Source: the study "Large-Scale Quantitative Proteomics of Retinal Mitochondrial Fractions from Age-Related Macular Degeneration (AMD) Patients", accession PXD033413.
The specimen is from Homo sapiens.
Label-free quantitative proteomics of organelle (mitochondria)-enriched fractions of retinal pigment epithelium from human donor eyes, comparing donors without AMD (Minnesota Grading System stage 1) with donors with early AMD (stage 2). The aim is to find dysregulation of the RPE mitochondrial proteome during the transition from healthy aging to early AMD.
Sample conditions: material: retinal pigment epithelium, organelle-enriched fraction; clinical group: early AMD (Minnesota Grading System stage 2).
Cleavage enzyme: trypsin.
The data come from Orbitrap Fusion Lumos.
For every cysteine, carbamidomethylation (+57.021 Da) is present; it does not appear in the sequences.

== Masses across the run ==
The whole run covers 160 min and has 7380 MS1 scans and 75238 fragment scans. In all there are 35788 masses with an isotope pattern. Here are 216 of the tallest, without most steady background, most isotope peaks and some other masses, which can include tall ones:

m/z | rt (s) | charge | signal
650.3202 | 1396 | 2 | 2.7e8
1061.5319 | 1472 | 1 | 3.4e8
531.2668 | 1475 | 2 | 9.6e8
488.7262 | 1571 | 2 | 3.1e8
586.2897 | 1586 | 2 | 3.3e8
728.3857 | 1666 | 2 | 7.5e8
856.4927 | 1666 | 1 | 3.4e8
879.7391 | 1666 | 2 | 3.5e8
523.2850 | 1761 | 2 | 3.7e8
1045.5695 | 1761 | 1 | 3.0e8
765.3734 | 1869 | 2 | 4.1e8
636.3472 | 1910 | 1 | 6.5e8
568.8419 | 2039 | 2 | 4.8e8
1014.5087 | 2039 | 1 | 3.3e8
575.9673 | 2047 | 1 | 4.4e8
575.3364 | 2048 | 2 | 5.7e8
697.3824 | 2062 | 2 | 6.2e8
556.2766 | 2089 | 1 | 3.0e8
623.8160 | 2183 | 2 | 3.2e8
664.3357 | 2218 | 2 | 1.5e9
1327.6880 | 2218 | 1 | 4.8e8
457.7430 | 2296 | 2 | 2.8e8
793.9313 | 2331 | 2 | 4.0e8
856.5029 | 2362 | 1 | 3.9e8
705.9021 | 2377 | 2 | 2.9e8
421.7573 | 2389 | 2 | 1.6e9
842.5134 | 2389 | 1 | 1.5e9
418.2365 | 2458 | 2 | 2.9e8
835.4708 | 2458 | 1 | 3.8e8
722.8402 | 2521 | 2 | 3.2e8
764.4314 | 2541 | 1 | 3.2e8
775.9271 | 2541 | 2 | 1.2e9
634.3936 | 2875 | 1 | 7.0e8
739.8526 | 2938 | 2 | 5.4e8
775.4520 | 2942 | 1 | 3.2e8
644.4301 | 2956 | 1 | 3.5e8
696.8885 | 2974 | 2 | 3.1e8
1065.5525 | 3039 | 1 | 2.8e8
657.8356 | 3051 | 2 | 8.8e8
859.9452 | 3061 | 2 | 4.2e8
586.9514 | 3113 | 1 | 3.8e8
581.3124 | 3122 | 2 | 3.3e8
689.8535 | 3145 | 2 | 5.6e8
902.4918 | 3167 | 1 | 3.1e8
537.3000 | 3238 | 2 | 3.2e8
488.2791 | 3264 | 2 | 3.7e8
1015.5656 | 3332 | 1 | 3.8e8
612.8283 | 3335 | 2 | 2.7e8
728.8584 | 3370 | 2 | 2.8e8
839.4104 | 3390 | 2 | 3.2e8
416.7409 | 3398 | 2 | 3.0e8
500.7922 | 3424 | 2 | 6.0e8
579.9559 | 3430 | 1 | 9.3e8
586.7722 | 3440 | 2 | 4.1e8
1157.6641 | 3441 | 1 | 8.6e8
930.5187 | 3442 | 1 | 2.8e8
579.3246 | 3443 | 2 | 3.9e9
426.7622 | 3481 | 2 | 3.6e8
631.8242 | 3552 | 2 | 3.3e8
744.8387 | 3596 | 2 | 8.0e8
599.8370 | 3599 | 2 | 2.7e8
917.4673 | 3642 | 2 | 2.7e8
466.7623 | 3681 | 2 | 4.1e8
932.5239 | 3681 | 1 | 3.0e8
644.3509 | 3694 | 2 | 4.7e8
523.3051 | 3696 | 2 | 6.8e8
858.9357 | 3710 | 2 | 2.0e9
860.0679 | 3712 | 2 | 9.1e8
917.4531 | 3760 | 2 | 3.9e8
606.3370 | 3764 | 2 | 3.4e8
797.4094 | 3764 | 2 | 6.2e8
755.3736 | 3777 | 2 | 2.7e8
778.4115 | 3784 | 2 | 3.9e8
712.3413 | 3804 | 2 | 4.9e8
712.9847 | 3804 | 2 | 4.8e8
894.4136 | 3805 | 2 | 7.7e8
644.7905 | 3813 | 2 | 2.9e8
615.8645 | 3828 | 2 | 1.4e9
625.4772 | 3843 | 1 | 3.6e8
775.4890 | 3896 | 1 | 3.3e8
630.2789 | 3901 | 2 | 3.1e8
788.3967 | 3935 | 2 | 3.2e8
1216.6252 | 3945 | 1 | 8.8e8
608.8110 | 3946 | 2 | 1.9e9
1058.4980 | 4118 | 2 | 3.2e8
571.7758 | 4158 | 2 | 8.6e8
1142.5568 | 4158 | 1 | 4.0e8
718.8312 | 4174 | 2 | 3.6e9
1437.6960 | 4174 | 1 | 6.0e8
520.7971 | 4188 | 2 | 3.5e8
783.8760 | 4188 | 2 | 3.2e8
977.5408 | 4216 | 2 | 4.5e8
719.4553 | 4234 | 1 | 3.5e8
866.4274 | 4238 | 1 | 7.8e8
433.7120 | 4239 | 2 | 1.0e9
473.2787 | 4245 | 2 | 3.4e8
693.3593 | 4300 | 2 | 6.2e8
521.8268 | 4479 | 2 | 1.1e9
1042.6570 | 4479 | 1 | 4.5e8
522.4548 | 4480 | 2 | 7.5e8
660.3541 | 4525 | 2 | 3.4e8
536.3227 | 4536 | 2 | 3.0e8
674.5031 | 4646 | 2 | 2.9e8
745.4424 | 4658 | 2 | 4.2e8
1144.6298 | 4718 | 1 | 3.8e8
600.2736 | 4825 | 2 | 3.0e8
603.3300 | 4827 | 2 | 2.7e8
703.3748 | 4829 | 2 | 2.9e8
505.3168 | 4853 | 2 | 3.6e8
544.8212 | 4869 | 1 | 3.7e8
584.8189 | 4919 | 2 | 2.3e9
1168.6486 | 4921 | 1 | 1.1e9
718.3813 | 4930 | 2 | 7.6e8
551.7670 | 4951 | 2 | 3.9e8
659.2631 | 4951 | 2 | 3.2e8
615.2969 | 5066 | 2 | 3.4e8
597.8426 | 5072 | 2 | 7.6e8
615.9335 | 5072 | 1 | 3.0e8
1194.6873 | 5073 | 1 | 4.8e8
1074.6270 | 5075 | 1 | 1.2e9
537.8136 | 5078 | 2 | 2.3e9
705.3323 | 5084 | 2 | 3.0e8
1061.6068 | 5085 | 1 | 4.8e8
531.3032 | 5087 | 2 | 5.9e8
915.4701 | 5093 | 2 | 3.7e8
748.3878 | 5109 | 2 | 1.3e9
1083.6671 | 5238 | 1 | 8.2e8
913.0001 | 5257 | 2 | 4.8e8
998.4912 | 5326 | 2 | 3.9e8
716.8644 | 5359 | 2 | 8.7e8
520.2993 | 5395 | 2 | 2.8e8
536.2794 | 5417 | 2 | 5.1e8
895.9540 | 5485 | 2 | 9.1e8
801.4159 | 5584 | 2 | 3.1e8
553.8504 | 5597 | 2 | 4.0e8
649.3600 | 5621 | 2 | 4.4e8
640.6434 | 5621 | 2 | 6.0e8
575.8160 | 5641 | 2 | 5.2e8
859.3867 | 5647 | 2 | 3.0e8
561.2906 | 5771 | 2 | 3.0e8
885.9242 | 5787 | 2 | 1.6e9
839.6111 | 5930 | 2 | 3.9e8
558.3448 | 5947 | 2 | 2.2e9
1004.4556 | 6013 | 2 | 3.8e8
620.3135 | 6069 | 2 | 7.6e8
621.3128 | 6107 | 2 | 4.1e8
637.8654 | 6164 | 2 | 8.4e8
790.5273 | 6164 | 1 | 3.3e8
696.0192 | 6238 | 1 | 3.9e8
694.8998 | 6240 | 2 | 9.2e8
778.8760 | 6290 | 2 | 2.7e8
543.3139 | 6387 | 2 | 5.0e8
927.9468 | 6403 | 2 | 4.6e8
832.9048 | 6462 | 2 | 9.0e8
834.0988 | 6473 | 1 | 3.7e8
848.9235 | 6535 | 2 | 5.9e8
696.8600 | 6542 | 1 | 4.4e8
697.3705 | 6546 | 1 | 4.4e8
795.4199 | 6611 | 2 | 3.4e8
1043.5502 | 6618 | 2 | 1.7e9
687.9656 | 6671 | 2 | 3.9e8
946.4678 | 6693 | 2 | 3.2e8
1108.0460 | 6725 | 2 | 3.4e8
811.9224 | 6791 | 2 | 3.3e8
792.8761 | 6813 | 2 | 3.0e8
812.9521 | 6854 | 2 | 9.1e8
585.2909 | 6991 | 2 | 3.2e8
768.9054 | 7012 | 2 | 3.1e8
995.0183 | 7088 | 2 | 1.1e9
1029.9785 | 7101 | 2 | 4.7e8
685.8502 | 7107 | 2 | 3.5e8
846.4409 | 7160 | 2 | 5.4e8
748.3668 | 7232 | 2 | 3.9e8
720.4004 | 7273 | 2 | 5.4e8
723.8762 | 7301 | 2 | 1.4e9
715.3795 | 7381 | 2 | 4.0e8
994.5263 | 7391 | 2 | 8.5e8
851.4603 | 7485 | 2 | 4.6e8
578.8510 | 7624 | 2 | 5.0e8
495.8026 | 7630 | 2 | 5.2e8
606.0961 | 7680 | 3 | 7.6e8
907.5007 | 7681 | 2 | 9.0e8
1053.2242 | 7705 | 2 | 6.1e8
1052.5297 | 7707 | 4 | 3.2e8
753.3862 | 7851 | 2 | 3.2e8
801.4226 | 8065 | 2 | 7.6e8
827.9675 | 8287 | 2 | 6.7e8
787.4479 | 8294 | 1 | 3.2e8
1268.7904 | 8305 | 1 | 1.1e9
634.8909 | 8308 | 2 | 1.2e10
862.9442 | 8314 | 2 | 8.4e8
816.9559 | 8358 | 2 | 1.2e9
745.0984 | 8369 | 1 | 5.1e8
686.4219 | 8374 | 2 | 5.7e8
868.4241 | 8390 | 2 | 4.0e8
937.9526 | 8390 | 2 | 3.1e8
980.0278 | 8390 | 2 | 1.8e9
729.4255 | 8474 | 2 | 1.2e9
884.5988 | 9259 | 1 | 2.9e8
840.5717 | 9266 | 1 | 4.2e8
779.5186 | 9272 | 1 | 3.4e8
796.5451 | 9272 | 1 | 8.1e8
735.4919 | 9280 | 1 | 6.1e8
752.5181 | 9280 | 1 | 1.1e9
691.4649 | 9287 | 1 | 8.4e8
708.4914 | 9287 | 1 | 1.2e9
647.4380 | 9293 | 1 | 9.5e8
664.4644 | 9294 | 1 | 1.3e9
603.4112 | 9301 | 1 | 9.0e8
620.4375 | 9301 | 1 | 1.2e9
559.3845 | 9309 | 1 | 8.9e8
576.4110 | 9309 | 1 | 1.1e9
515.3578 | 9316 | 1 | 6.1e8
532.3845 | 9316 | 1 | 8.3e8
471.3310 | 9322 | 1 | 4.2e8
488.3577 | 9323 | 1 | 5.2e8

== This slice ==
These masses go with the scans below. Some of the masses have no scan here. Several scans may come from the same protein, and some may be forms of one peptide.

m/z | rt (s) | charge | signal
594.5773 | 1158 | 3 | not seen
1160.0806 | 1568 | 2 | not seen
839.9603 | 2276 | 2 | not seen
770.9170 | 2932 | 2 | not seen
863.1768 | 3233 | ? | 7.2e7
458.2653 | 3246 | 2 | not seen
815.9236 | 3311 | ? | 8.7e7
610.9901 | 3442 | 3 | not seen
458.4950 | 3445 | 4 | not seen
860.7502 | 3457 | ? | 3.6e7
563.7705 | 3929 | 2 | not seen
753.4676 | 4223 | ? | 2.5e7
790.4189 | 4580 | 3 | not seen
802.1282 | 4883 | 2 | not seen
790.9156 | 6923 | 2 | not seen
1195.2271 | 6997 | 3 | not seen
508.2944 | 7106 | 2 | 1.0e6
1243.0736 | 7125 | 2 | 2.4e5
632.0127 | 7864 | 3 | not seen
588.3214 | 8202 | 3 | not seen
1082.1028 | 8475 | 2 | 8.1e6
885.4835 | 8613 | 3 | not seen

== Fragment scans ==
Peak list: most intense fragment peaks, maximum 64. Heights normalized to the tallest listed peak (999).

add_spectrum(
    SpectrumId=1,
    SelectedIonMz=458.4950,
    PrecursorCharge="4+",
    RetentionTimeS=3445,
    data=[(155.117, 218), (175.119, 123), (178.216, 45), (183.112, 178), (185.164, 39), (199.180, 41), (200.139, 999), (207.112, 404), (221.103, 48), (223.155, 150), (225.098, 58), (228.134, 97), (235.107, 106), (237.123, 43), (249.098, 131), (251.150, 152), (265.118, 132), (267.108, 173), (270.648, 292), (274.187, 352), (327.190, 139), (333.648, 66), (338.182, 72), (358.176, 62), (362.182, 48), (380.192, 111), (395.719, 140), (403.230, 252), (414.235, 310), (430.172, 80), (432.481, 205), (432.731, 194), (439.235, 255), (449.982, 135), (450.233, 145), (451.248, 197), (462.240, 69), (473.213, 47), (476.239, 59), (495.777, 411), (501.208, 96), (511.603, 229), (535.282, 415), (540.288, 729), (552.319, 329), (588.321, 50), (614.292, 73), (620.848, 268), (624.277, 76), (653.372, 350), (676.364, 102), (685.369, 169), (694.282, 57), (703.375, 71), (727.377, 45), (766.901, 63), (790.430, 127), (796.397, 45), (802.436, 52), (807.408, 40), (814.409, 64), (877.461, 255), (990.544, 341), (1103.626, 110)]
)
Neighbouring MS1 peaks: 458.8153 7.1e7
Rank 1: NIAYEHILSHLHEVR 99%
Annotated peaks:
175.12  y1
274.19  y2
403.23  y3
540.29  y4
270.65  y4²⁺
653.37  y5
327.19  y5²⁺
790.43  y6
395.72  y6²⁺
877.46  y7
439.24  y7²⁺
990.54  y8
495.78  y8²⁺
1103.63  y9
552.32  y9²⁺
620.85  y10²⁺
414.24  y10³⁺
685.37  y11²⁺
766.90  y12²⁺
511.60  y12³⁺
535.28  y13³⁺
228.13  b2
676.36  y11-H2O²⁺
200.14  a2
207.11  internal AY-CO
223.16  internal HI-CO
225.10  internal SH
235.11  internal AY
249.10  internal EH-H2O
251.15  internal HI
267.11  internal EH
338.18  internal LSH
362.18  internal EHI-H2O
380.19  internal EHI
430.17  internal YEH
501.21  internal AYEH

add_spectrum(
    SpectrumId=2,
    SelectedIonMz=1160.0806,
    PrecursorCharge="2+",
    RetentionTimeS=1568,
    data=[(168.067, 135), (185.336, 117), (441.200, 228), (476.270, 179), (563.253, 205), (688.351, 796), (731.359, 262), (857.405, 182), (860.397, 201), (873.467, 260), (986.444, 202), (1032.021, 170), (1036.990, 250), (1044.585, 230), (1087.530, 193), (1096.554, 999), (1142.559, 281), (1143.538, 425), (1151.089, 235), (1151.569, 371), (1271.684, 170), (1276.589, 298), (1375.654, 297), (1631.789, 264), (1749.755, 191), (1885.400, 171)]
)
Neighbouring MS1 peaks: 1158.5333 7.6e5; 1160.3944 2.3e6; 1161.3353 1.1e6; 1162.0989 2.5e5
Rank 1: KESKEEETSIDVAGKPN(deam)EVTK 90%
Annotated peaks:
476.27  y4
688.35  y6
873.47  y8
1271.68  y12
731.36  b6
860.40  b7
1276.59  b11
1375.65  b12
1151.57  parent-NH3²⁺
441.20  internal PN(deam)EV

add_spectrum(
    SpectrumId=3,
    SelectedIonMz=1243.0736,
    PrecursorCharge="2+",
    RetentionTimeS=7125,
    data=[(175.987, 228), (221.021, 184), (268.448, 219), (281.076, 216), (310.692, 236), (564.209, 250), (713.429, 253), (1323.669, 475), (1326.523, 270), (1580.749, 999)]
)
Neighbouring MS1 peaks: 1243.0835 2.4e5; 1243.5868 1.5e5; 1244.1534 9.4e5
Rank 1: FFVTSCYPCPGPNMNPIALGSR 60%
Annotated peaks:
713.43  y7
1323.67  y13
1580.75  y15

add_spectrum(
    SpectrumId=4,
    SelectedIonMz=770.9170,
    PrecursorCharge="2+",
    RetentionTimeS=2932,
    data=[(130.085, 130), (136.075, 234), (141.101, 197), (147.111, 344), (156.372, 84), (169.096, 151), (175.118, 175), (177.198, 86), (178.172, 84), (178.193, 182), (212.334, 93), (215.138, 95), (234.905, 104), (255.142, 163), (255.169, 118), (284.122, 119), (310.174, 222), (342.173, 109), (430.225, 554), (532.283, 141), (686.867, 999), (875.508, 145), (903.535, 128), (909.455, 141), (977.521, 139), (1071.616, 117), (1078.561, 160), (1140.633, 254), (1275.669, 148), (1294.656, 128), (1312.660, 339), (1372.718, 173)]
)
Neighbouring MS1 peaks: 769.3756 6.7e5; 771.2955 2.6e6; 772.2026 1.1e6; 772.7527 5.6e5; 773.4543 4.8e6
Rank 1: PAPPLRPSAALCYK 90%
Annotated peaks:
147.11  y1
310.17  y2
909.46  y8
1275.67  y11
1372.72  y12
686.87  y12²⁺
169.10  b2
1071.62  b11
130.09  y1-NH3
141.10  a2
136.08  imm(Y)

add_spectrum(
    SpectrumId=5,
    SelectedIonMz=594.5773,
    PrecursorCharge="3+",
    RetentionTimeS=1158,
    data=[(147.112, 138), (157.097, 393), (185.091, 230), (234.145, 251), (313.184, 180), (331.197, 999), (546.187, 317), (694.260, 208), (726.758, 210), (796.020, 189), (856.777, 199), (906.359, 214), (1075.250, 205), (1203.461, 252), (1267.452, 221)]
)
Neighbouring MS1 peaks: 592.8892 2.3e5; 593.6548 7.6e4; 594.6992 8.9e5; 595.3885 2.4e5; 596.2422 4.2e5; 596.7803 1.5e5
Rank 1: SPASCHEHPM(ox)ADDPSK 90%
Annotated peaks:
147.11  y1
234.15  y2
331.20  y3
185.09  b2
906.36  b8
313.18  y3-H2O
1203.46  b11-H2O
157.10  a2
546.19  internal PM(ox)ADD

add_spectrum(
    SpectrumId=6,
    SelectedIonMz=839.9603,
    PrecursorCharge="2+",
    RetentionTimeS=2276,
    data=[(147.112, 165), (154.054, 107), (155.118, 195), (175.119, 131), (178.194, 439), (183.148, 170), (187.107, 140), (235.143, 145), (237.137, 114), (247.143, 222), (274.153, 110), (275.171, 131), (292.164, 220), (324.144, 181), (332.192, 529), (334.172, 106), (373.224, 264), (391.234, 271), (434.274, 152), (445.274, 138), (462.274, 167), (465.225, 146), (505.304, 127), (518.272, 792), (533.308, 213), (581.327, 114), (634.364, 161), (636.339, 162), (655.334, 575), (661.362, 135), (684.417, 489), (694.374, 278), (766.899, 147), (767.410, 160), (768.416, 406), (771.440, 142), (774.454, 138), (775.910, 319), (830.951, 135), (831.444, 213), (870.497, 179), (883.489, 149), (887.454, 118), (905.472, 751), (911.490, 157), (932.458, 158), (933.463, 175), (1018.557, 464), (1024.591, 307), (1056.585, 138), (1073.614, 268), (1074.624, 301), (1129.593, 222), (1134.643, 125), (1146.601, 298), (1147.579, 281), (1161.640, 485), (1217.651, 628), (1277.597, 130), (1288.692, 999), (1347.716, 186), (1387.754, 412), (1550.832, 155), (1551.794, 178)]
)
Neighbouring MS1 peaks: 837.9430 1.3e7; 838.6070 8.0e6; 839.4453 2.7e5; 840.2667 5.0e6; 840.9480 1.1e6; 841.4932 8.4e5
Rank 1: KYVAAQLHLHWGQK 99%
Annotated peaks:
147.11  y1
275.17  y2
332.19  y3
518.27  y4
655.33  y5
768.42  y6
905.47  y7
1018.56  y8
1146.60  y9
1217.65  y10
1288.69  y11
1387.75  y12
694.37  y12²⁺
1550.83  y13
775.91  y13²⁺
292.16  b2
391.23  b3
462.27  b4
533.31  b5
661.36  b6
774.45  b7
1024.59  b9
1161.64  b10
581.33  b10²⁺
1347.72  b11
766.90  b13²⁺
1129.59  y9-NH3
636.34  y11-NH3²⁺
767.41  y13-NH3²⁺
274.15  b2-H2O
373.22  b3-H2O
434.27  a4
830.95  parent-H2O²⁺
831.44  parent-NH3²⁺
324.14  internal HW

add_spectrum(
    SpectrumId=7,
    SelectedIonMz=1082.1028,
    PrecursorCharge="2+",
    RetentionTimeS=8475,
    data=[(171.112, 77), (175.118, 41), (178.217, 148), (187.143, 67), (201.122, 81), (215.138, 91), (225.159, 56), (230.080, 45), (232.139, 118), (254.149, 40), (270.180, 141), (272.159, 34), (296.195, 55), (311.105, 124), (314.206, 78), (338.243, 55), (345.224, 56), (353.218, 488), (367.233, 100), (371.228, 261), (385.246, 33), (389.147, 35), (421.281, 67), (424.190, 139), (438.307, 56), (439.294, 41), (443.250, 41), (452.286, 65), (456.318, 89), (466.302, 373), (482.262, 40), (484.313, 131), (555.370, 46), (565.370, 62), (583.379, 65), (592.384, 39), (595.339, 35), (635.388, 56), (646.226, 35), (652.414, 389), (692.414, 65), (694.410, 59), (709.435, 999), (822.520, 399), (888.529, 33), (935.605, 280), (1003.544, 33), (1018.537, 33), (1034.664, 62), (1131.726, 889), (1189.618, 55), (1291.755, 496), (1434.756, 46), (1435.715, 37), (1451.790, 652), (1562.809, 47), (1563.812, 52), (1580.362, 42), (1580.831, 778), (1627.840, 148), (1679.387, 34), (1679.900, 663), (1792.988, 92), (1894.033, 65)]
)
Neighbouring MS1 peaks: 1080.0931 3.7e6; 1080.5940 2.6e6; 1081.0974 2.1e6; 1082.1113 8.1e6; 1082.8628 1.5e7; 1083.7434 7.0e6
Rank 1: GLVTIVECCPVLLGPPLLGR 99%
Annotated peaks:
175.12  y1
232.14  y2
345.22  y3
555.37  y5
652.41  y6
709.44  y7
822.52  y8
935.61  y9
1034.66  y10
1131.73  y11
1291.76  y12
1451.79  y13
1580.83  y14
1679.90  y15
1792.99  y16
1894.03  y17
171.11  b2
270.18  b3
371.23  b4
484.31  b5
583.38  b6
635.39  y6-NH3
692.41  y7-NH3
1434.76  y13-NH3
1562.81  y14-H2O
1563.81  y14-NH3
353.22  b4-H2O
466.30  b5-H2O
565.37  b6-H2O
694.41  b7-H2O
456.32  a5
187.14  internal TI-CO
201.12  internal VT
215.14  internal TI
296.20  internal LVT-H2O
314.21  internal LVT
389.15  internal VEC
421.28  internal PPLL
443.25  internal TIVE

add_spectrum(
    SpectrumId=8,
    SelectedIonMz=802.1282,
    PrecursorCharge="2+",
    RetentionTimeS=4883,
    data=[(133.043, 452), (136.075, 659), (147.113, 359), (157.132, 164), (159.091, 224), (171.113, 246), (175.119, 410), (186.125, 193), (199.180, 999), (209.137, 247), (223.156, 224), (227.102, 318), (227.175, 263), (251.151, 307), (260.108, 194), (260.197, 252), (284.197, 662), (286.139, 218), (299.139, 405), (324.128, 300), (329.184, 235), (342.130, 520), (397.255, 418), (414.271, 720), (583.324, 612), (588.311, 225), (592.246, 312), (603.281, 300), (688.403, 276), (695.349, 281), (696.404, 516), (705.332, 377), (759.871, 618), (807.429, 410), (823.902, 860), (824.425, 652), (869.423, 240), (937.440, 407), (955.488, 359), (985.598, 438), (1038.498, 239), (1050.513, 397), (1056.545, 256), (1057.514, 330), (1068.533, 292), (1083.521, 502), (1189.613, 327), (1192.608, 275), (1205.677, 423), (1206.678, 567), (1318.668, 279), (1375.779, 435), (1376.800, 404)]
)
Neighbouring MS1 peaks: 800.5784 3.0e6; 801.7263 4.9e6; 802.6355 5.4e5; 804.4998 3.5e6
Rank 1: not identified

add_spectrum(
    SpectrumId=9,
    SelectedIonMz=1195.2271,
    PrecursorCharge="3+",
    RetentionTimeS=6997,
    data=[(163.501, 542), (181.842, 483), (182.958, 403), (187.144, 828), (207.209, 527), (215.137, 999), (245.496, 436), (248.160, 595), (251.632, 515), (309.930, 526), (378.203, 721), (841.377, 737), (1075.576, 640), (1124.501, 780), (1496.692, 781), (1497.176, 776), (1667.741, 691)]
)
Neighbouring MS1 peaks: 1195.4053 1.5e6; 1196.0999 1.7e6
Rank 1: TLYLTYCANHPSAVNVLTEHSEELGEFMETK 60%
Annotated peaks:
248.16  y2
841.38  y7
1496.69  y26²⁺
215.14  b2
378.20  b3
187.14  a2

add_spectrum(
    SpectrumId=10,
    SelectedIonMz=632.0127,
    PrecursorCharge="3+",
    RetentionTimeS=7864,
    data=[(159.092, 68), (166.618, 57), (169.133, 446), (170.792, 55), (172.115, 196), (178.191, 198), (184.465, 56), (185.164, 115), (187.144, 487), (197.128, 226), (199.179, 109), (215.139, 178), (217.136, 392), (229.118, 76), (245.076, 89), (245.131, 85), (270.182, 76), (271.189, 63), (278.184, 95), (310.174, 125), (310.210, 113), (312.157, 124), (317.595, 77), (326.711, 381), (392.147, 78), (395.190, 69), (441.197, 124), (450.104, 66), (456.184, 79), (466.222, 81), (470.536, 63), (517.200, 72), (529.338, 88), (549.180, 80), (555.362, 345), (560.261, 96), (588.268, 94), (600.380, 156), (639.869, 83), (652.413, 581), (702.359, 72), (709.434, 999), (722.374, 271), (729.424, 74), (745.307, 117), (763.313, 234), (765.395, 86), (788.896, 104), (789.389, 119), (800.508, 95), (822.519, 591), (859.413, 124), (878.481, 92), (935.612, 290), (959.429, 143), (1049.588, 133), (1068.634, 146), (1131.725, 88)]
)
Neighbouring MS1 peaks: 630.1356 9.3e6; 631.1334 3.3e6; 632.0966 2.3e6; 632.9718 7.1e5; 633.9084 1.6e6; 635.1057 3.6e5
Relative to scan 7, this peptide measures about 269.17 Da lighter. The peaks in common include that scan's y5, y6, y7, y8, y9 and y11. Moved by the same mass: scan 7's b5 to 215.14 (b2 here).
Rank 1: TIVECCPVLLGPPLLGR 90%
Annotated peaks:
555.36  y5
278.18  y5²⁺
652.41  y6
326.71  y6²⁺
709.43  y7
822.52  y8
935.61  y9
1131.73  y11
215.14  b2
763.31  b6
959.43  b8
197.13  b2-H2O
745.31  b6-H2O
187.14  a2
229.12  internal VE
310.21  internal PVL
549.18  internal VECC

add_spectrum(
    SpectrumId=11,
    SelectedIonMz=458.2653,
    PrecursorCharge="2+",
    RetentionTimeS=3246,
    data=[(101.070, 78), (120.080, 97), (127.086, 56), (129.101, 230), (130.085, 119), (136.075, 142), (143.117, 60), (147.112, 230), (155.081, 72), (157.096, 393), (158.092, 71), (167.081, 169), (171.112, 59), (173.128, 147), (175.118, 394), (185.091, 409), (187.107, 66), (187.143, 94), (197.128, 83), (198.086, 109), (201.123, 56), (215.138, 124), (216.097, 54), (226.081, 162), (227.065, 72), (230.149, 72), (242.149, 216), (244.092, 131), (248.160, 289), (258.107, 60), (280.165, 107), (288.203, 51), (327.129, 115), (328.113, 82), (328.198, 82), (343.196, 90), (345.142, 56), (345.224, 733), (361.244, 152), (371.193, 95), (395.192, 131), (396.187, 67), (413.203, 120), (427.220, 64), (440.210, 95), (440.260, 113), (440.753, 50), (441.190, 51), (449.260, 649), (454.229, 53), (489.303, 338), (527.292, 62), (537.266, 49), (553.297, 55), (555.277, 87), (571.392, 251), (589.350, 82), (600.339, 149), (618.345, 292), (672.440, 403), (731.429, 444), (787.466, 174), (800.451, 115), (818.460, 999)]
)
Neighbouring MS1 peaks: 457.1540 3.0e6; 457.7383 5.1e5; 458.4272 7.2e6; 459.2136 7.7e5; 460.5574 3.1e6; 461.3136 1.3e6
Rank 1: QDTLIGLR 99%
Annotated peaks:
175.12  y1
288.20  y2
345.22  y3
571.39  y5
672.44  y6
787.47  y7
244.09  b2
345.14  b3
158.09  y1-NH3
328.20  y3-NH3
226.08  b2-H2O
227.07  b2-NH3
327.13  b3-H2O
328.11  b3-NH3
440.21  b4-H2O
553.30  b5-H2O
101.07  a1
216.10  a2
449.26  parent-H2O²⁺

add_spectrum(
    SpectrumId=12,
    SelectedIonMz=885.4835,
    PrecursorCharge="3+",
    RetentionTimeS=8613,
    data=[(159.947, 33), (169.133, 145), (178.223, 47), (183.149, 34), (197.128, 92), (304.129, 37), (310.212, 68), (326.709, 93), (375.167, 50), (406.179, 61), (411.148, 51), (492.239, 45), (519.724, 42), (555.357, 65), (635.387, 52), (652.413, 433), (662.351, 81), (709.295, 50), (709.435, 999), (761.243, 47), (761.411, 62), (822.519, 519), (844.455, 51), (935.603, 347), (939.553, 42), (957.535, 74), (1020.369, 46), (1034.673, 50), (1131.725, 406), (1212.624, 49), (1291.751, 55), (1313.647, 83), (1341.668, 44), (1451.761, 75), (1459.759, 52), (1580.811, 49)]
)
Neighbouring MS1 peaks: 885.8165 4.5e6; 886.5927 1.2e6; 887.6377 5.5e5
Against scan 7, this peptide measures about 491.24 Da heavier. The peaks in common include scan 7's y7, y8, y9, y10, y11, y12, y13 and y14. Moved by the same mass: that scan's b2 to 662.35 (b7 here), b3 to 761.41 (b8 here).
Rank 1: FSSAVGLVTIVECCPVLLGPPLLGR 99%
Annotated peaks:
555.36  y5
652.41  y6
326.71  y6²⁺
709.44  y7
822.52  y8
935.60  y9
1034.67  y10
1131.73  y11
1291.75  y12
1451.76  y13
1580.81  y14
492.24  b5
662.35  b7
761.41  b8
635.39  y6-NH3
304.13  b3-H2O
375.17  b4-H2O
844.46  b9-H2O
957.54  b10-H2O
169.13  internal PV-CO
197.13  internal PV
310.21  internal PVL

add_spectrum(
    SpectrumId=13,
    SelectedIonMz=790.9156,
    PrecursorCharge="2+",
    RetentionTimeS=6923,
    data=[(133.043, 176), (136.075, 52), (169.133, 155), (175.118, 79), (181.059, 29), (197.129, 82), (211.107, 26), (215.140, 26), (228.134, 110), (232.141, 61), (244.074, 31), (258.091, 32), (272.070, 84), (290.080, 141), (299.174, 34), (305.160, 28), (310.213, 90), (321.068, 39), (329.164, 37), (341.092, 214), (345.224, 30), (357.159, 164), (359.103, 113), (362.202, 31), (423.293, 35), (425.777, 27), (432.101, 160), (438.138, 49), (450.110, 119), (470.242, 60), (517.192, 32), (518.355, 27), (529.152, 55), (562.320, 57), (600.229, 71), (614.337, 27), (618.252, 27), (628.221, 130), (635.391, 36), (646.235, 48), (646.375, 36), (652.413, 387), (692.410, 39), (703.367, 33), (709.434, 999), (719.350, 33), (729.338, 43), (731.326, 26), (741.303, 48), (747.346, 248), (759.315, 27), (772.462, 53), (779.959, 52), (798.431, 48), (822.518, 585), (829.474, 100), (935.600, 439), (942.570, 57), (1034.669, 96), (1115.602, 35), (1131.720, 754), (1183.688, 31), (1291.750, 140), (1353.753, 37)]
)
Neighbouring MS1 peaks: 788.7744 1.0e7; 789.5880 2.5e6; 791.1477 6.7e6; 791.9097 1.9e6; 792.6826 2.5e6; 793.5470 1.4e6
Against scan 10, this peptide measures about 313.20 Da lighter. Shared peaks include that scan's y6, y7, y8, y9 and y11. Shifted by that mass: scan 10's b6 to 450.11 (b3 here), b8 to 646.24 (b5 here).
Rank 1: ECCPVLLGPPLLGR 99%
Annotated peaks:
175.12  y1
232.14  y2
345.22  y3
652.41  y6
709.43  y7
822.52  y8
935.60  y9
1034.67  y10
1131.72  y11
1291.75  y12
646.38  y12²⁺
290.08  b2
450.11  b3
646.24  b5
759.32  b6
635.39  y6-NH3
692.41  y7-NH3
272.07  b2-H2O
432.10  b3-H2O
529.15  b4-H2O
628.22  b5-H2O
741.30  b6-H2O
169.13  internal PV-CO
197.13  internal PV
258.09  internal CP
310.21  internal PVL
321.07  internal CC
357.16  internal CPV
423.29  internal PVLL
470.24  internal CPVL
517.19  internal CCPV
133.04  imm(C(cam))

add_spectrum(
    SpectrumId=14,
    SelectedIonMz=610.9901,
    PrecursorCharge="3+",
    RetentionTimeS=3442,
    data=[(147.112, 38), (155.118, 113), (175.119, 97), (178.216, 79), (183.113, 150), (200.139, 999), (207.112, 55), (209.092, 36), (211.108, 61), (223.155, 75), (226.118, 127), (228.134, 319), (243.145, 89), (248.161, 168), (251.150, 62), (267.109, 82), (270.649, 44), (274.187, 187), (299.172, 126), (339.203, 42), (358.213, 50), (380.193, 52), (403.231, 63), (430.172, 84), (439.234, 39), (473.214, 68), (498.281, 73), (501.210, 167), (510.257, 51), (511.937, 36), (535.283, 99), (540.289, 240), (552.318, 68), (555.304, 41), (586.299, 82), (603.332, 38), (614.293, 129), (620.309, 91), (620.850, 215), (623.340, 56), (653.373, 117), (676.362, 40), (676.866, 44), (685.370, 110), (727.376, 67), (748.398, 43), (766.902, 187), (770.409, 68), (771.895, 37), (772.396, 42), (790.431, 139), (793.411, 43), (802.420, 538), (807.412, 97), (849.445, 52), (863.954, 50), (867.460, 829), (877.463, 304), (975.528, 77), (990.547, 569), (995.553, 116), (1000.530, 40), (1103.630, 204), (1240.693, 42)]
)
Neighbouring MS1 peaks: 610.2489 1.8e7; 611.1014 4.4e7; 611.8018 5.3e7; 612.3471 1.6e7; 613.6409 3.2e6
The same neutral mass as scan 1, at another charge and at about the same time. Recurring here: scan 1's y7²⁺, y8, y9, y9²⁺, y10²⁺, y11²⁺, y12²⁺ and y13³⁺.
Rank 1: NIAYEHILSHLHEVR 99%
Annotated peaks:
175.12  y1
274.19  y2
403.23  y3
540.29  y4
270.65  y4²⁺
653.37  y5
790.43  y6
877.46  y7
439.23  y7²⁺
990.55  y8
1103.63  y9
552.32  y9²⁺
1240.69  y10
620.85  y10²⁺
685.37  y11²⁺
766.90  y12²⁺
802.42  y13²⁺
535.28  y13³⁺
228.13  b2
299.17  b3
676.36  y11-H2O²⁺
793.41  y13-H2O²⁺
211.11  b2-NH3
200.14  a2
223.16  internal HI-CO
251.15  internal HI
267.11  internal EH
380.19  internal EHI
430.17  internal YEH
501.21  internal AYEH
676.87  y11-H2O²⁺ isotope

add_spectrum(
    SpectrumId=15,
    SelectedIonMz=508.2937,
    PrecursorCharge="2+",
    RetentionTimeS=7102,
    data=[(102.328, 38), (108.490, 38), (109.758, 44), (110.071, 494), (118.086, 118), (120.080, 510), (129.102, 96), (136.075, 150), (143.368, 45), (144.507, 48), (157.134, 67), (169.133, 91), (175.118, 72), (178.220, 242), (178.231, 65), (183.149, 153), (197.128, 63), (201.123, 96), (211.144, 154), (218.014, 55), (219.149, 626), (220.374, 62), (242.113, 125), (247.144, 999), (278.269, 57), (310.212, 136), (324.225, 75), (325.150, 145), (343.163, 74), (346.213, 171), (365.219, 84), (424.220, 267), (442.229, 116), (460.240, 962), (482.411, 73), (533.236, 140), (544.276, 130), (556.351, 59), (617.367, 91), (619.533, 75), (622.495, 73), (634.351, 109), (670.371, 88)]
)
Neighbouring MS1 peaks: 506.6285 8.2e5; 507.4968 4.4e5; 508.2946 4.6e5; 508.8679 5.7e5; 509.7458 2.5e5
Rank 1: VFVPLPGSTV 55%
Annotated peaks:
118.09  y1
460.24  y5
670.37  y7
247.14  b2
346.21  b3
556.35  b5
201.12  y2-H2O
442.23  y5-H2O
219.15  a2
169.13  internal VP-CO
183.15  internal PL-CO
197.13  internal VP
211.14  internal PL
242.11  internal PGS
310.21  internal VPL
343.16  internal PGST
365.22  internal PLPG
120.08  imm(F)

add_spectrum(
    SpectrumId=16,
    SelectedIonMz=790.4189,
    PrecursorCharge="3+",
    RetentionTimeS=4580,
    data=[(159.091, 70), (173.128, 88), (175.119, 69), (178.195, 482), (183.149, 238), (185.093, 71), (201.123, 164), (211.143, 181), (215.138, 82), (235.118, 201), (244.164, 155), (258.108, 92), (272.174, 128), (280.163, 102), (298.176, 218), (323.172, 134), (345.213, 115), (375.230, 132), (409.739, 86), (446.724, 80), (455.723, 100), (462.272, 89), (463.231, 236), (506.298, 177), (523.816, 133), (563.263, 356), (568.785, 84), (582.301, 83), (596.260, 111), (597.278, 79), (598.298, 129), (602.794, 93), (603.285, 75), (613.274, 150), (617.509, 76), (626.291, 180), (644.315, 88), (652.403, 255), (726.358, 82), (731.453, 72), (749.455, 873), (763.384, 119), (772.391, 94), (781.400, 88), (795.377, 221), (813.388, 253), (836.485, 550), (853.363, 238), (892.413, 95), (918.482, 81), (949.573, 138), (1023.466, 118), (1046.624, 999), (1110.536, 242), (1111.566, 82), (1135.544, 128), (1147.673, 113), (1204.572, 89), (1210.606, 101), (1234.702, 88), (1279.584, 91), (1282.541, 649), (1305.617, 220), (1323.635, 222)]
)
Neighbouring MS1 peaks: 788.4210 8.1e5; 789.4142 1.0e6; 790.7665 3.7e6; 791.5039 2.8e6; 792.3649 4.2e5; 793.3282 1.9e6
Rank 1: LSPFHGSSPPQSTPLSPPPLTPK 99%
Annotated peaks:
244.16  y2
345.21  y3
652.40  y6
749.46  y7
375.23  y7²⁺
836.49  y8
949.57  y9
1046.62  y10
523.82  y10²⁺
1147.67  y11
1234.70  y12
201.12  b2
298.18  b3
582.30  b5
726.36  b7
813.39  b8
455.72  b9²⁺
1135.54  b11
1323.64  b13
409.74  y8-H2O²⁺
280.16  b3-H2O
795.38  b8-H2O
1204.57  b12-H2O
602.79  b12-H2O²⁺
603.29  b12-NH3²⁺
1305.62  b13-H2O
173.13  a2
183.15  internal PL-CO
185.09  internal SP
211.14  internal PL
215.14  internal LT
323.17  internal PPQ
506.30  internal PPPLT
613.27  internal PFHGSS

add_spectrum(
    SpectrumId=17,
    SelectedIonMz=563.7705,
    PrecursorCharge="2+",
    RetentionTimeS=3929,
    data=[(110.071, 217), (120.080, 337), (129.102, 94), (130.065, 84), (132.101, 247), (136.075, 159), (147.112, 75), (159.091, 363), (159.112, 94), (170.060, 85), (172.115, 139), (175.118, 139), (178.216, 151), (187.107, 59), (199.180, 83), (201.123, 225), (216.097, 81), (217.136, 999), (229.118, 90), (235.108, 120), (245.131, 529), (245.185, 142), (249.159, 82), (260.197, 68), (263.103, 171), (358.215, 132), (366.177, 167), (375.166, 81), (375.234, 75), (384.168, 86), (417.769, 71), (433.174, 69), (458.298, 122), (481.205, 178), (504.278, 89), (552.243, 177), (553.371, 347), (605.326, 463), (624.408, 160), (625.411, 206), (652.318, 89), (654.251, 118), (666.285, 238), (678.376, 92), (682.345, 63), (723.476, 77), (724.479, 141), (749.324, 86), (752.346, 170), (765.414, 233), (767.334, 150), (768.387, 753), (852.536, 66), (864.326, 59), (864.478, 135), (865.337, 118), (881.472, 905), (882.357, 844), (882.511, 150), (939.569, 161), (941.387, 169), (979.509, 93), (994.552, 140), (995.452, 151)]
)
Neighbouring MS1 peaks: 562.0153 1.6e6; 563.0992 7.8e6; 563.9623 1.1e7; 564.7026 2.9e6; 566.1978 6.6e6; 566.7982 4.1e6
Rank 1: DLHDANTDLI 99%
Annotated peaks:
132.10  y1
245.19  y2
229.12  b2
366.18  b3
481.21  b4
552.24  b5
666.29  b6
767.33  b7
384.17  b7²⁺
882.36  b8
995.45  b9
749.32  b7-H2O
375.17  b7-H2O²⁺
865.34  b8-NH3
433.17  b8-NH3²⁺
201.12  a2
110.07  imm(H)

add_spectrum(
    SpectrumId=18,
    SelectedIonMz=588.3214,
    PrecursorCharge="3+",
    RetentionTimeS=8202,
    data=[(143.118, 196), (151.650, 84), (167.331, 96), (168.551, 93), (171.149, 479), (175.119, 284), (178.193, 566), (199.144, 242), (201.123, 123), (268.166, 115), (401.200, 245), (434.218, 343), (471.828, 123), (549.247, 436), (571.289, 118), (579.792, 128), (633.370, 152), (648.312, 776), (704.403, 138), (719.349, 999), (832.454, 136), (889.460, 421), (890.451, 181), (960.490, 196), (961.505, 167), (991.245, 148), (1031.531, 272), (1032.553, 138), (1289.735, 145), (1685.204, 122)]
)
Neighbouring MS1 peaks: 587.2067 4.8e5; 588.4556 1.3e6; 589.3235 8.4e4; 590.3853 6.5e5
Rank 1: VVSLYAVAAGLAVDCVR 99%
Annotated peaks:
175.12  y1
434.22  y3
549.25  y4
648.31  y5
719.35  y6
889.46  y8
960.49  y9
1031.53  y10
832.45  y16²⁺
199.14  b2
268.17  b3-H2O
171.15  a2
201.12  internal SL

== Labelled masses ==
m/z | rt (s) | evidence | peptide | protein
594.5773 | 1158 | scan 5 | SPASCHEHPM(ox)ADDPSK | OSBPL10
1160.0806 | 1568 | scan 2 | KESKEEETSIDVAGKPN(deam)EVTK | SLC16A1
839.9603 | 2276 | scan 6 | KYVAAQLHLHWGQK | CA14
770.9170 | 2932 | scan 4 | PAPPLRPSAALCYK | ARHGEF7
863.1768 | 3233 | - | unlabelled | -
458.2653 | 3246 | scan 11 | QDTLIGLR | RUFY2
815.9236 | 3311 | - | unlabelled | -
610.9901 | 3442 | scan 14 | NIAYEHILSHLHEVR | CA14
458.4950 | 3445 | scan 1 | NIAYEHILSHLHEVR | CA14
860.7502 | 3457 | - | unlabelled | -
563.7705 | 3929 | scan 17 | DLHDANTDLI | SLC16A1
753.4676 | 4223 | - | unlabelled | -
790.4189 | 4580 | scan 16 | LSPFHGSSPPQSTPLSPPPLTPK | DOCK5
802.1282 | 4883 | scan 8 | unlabelled | -
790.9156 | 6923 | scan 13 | ECCPVLLGPPLLGR | SLC16A1
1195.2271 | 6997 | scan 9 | TLYLTYCANHPSAVNVLTEHSEELGEFMETK (uncertain) | ARHGEF7, if the peptide is right
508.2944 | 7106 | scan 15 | VFVPLPGSTV (uncertain) | ODR4, if the peptide is right
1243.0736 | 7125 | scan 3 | FFVTSCYPCPGPNMNPIALGSR (uncertain) | BCAS3, if the peptide is right
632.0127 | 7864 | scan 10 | TIVECCPVLLGPPLLGR | SLC16A1
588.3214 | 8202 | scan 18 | VVSLYAVAAGLAVDCVR | BOK
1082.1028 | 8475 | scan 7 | GLVTIVECCPVLLGPPLLGR | SLC16A1
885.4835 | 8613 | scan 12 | FSSAVGLVTIVECCPVLLGPPLLGR | SLC16A1

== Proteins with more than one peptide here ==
- Scans 1, 6 and 14: 2 peptides of Carbonic anhydrase 14 (CA14, Q9ULX7). These scans cover residues 102-115 and 171-185 of its 337 residues.
- Scans 2, 7, 10, 12, 13 and 17: 6 peptides of Monocarboxylate transporter 1 (SLC16A1, P53985). These scans cover residues 225-234, 387-411 and 459-479 of its 500 residues.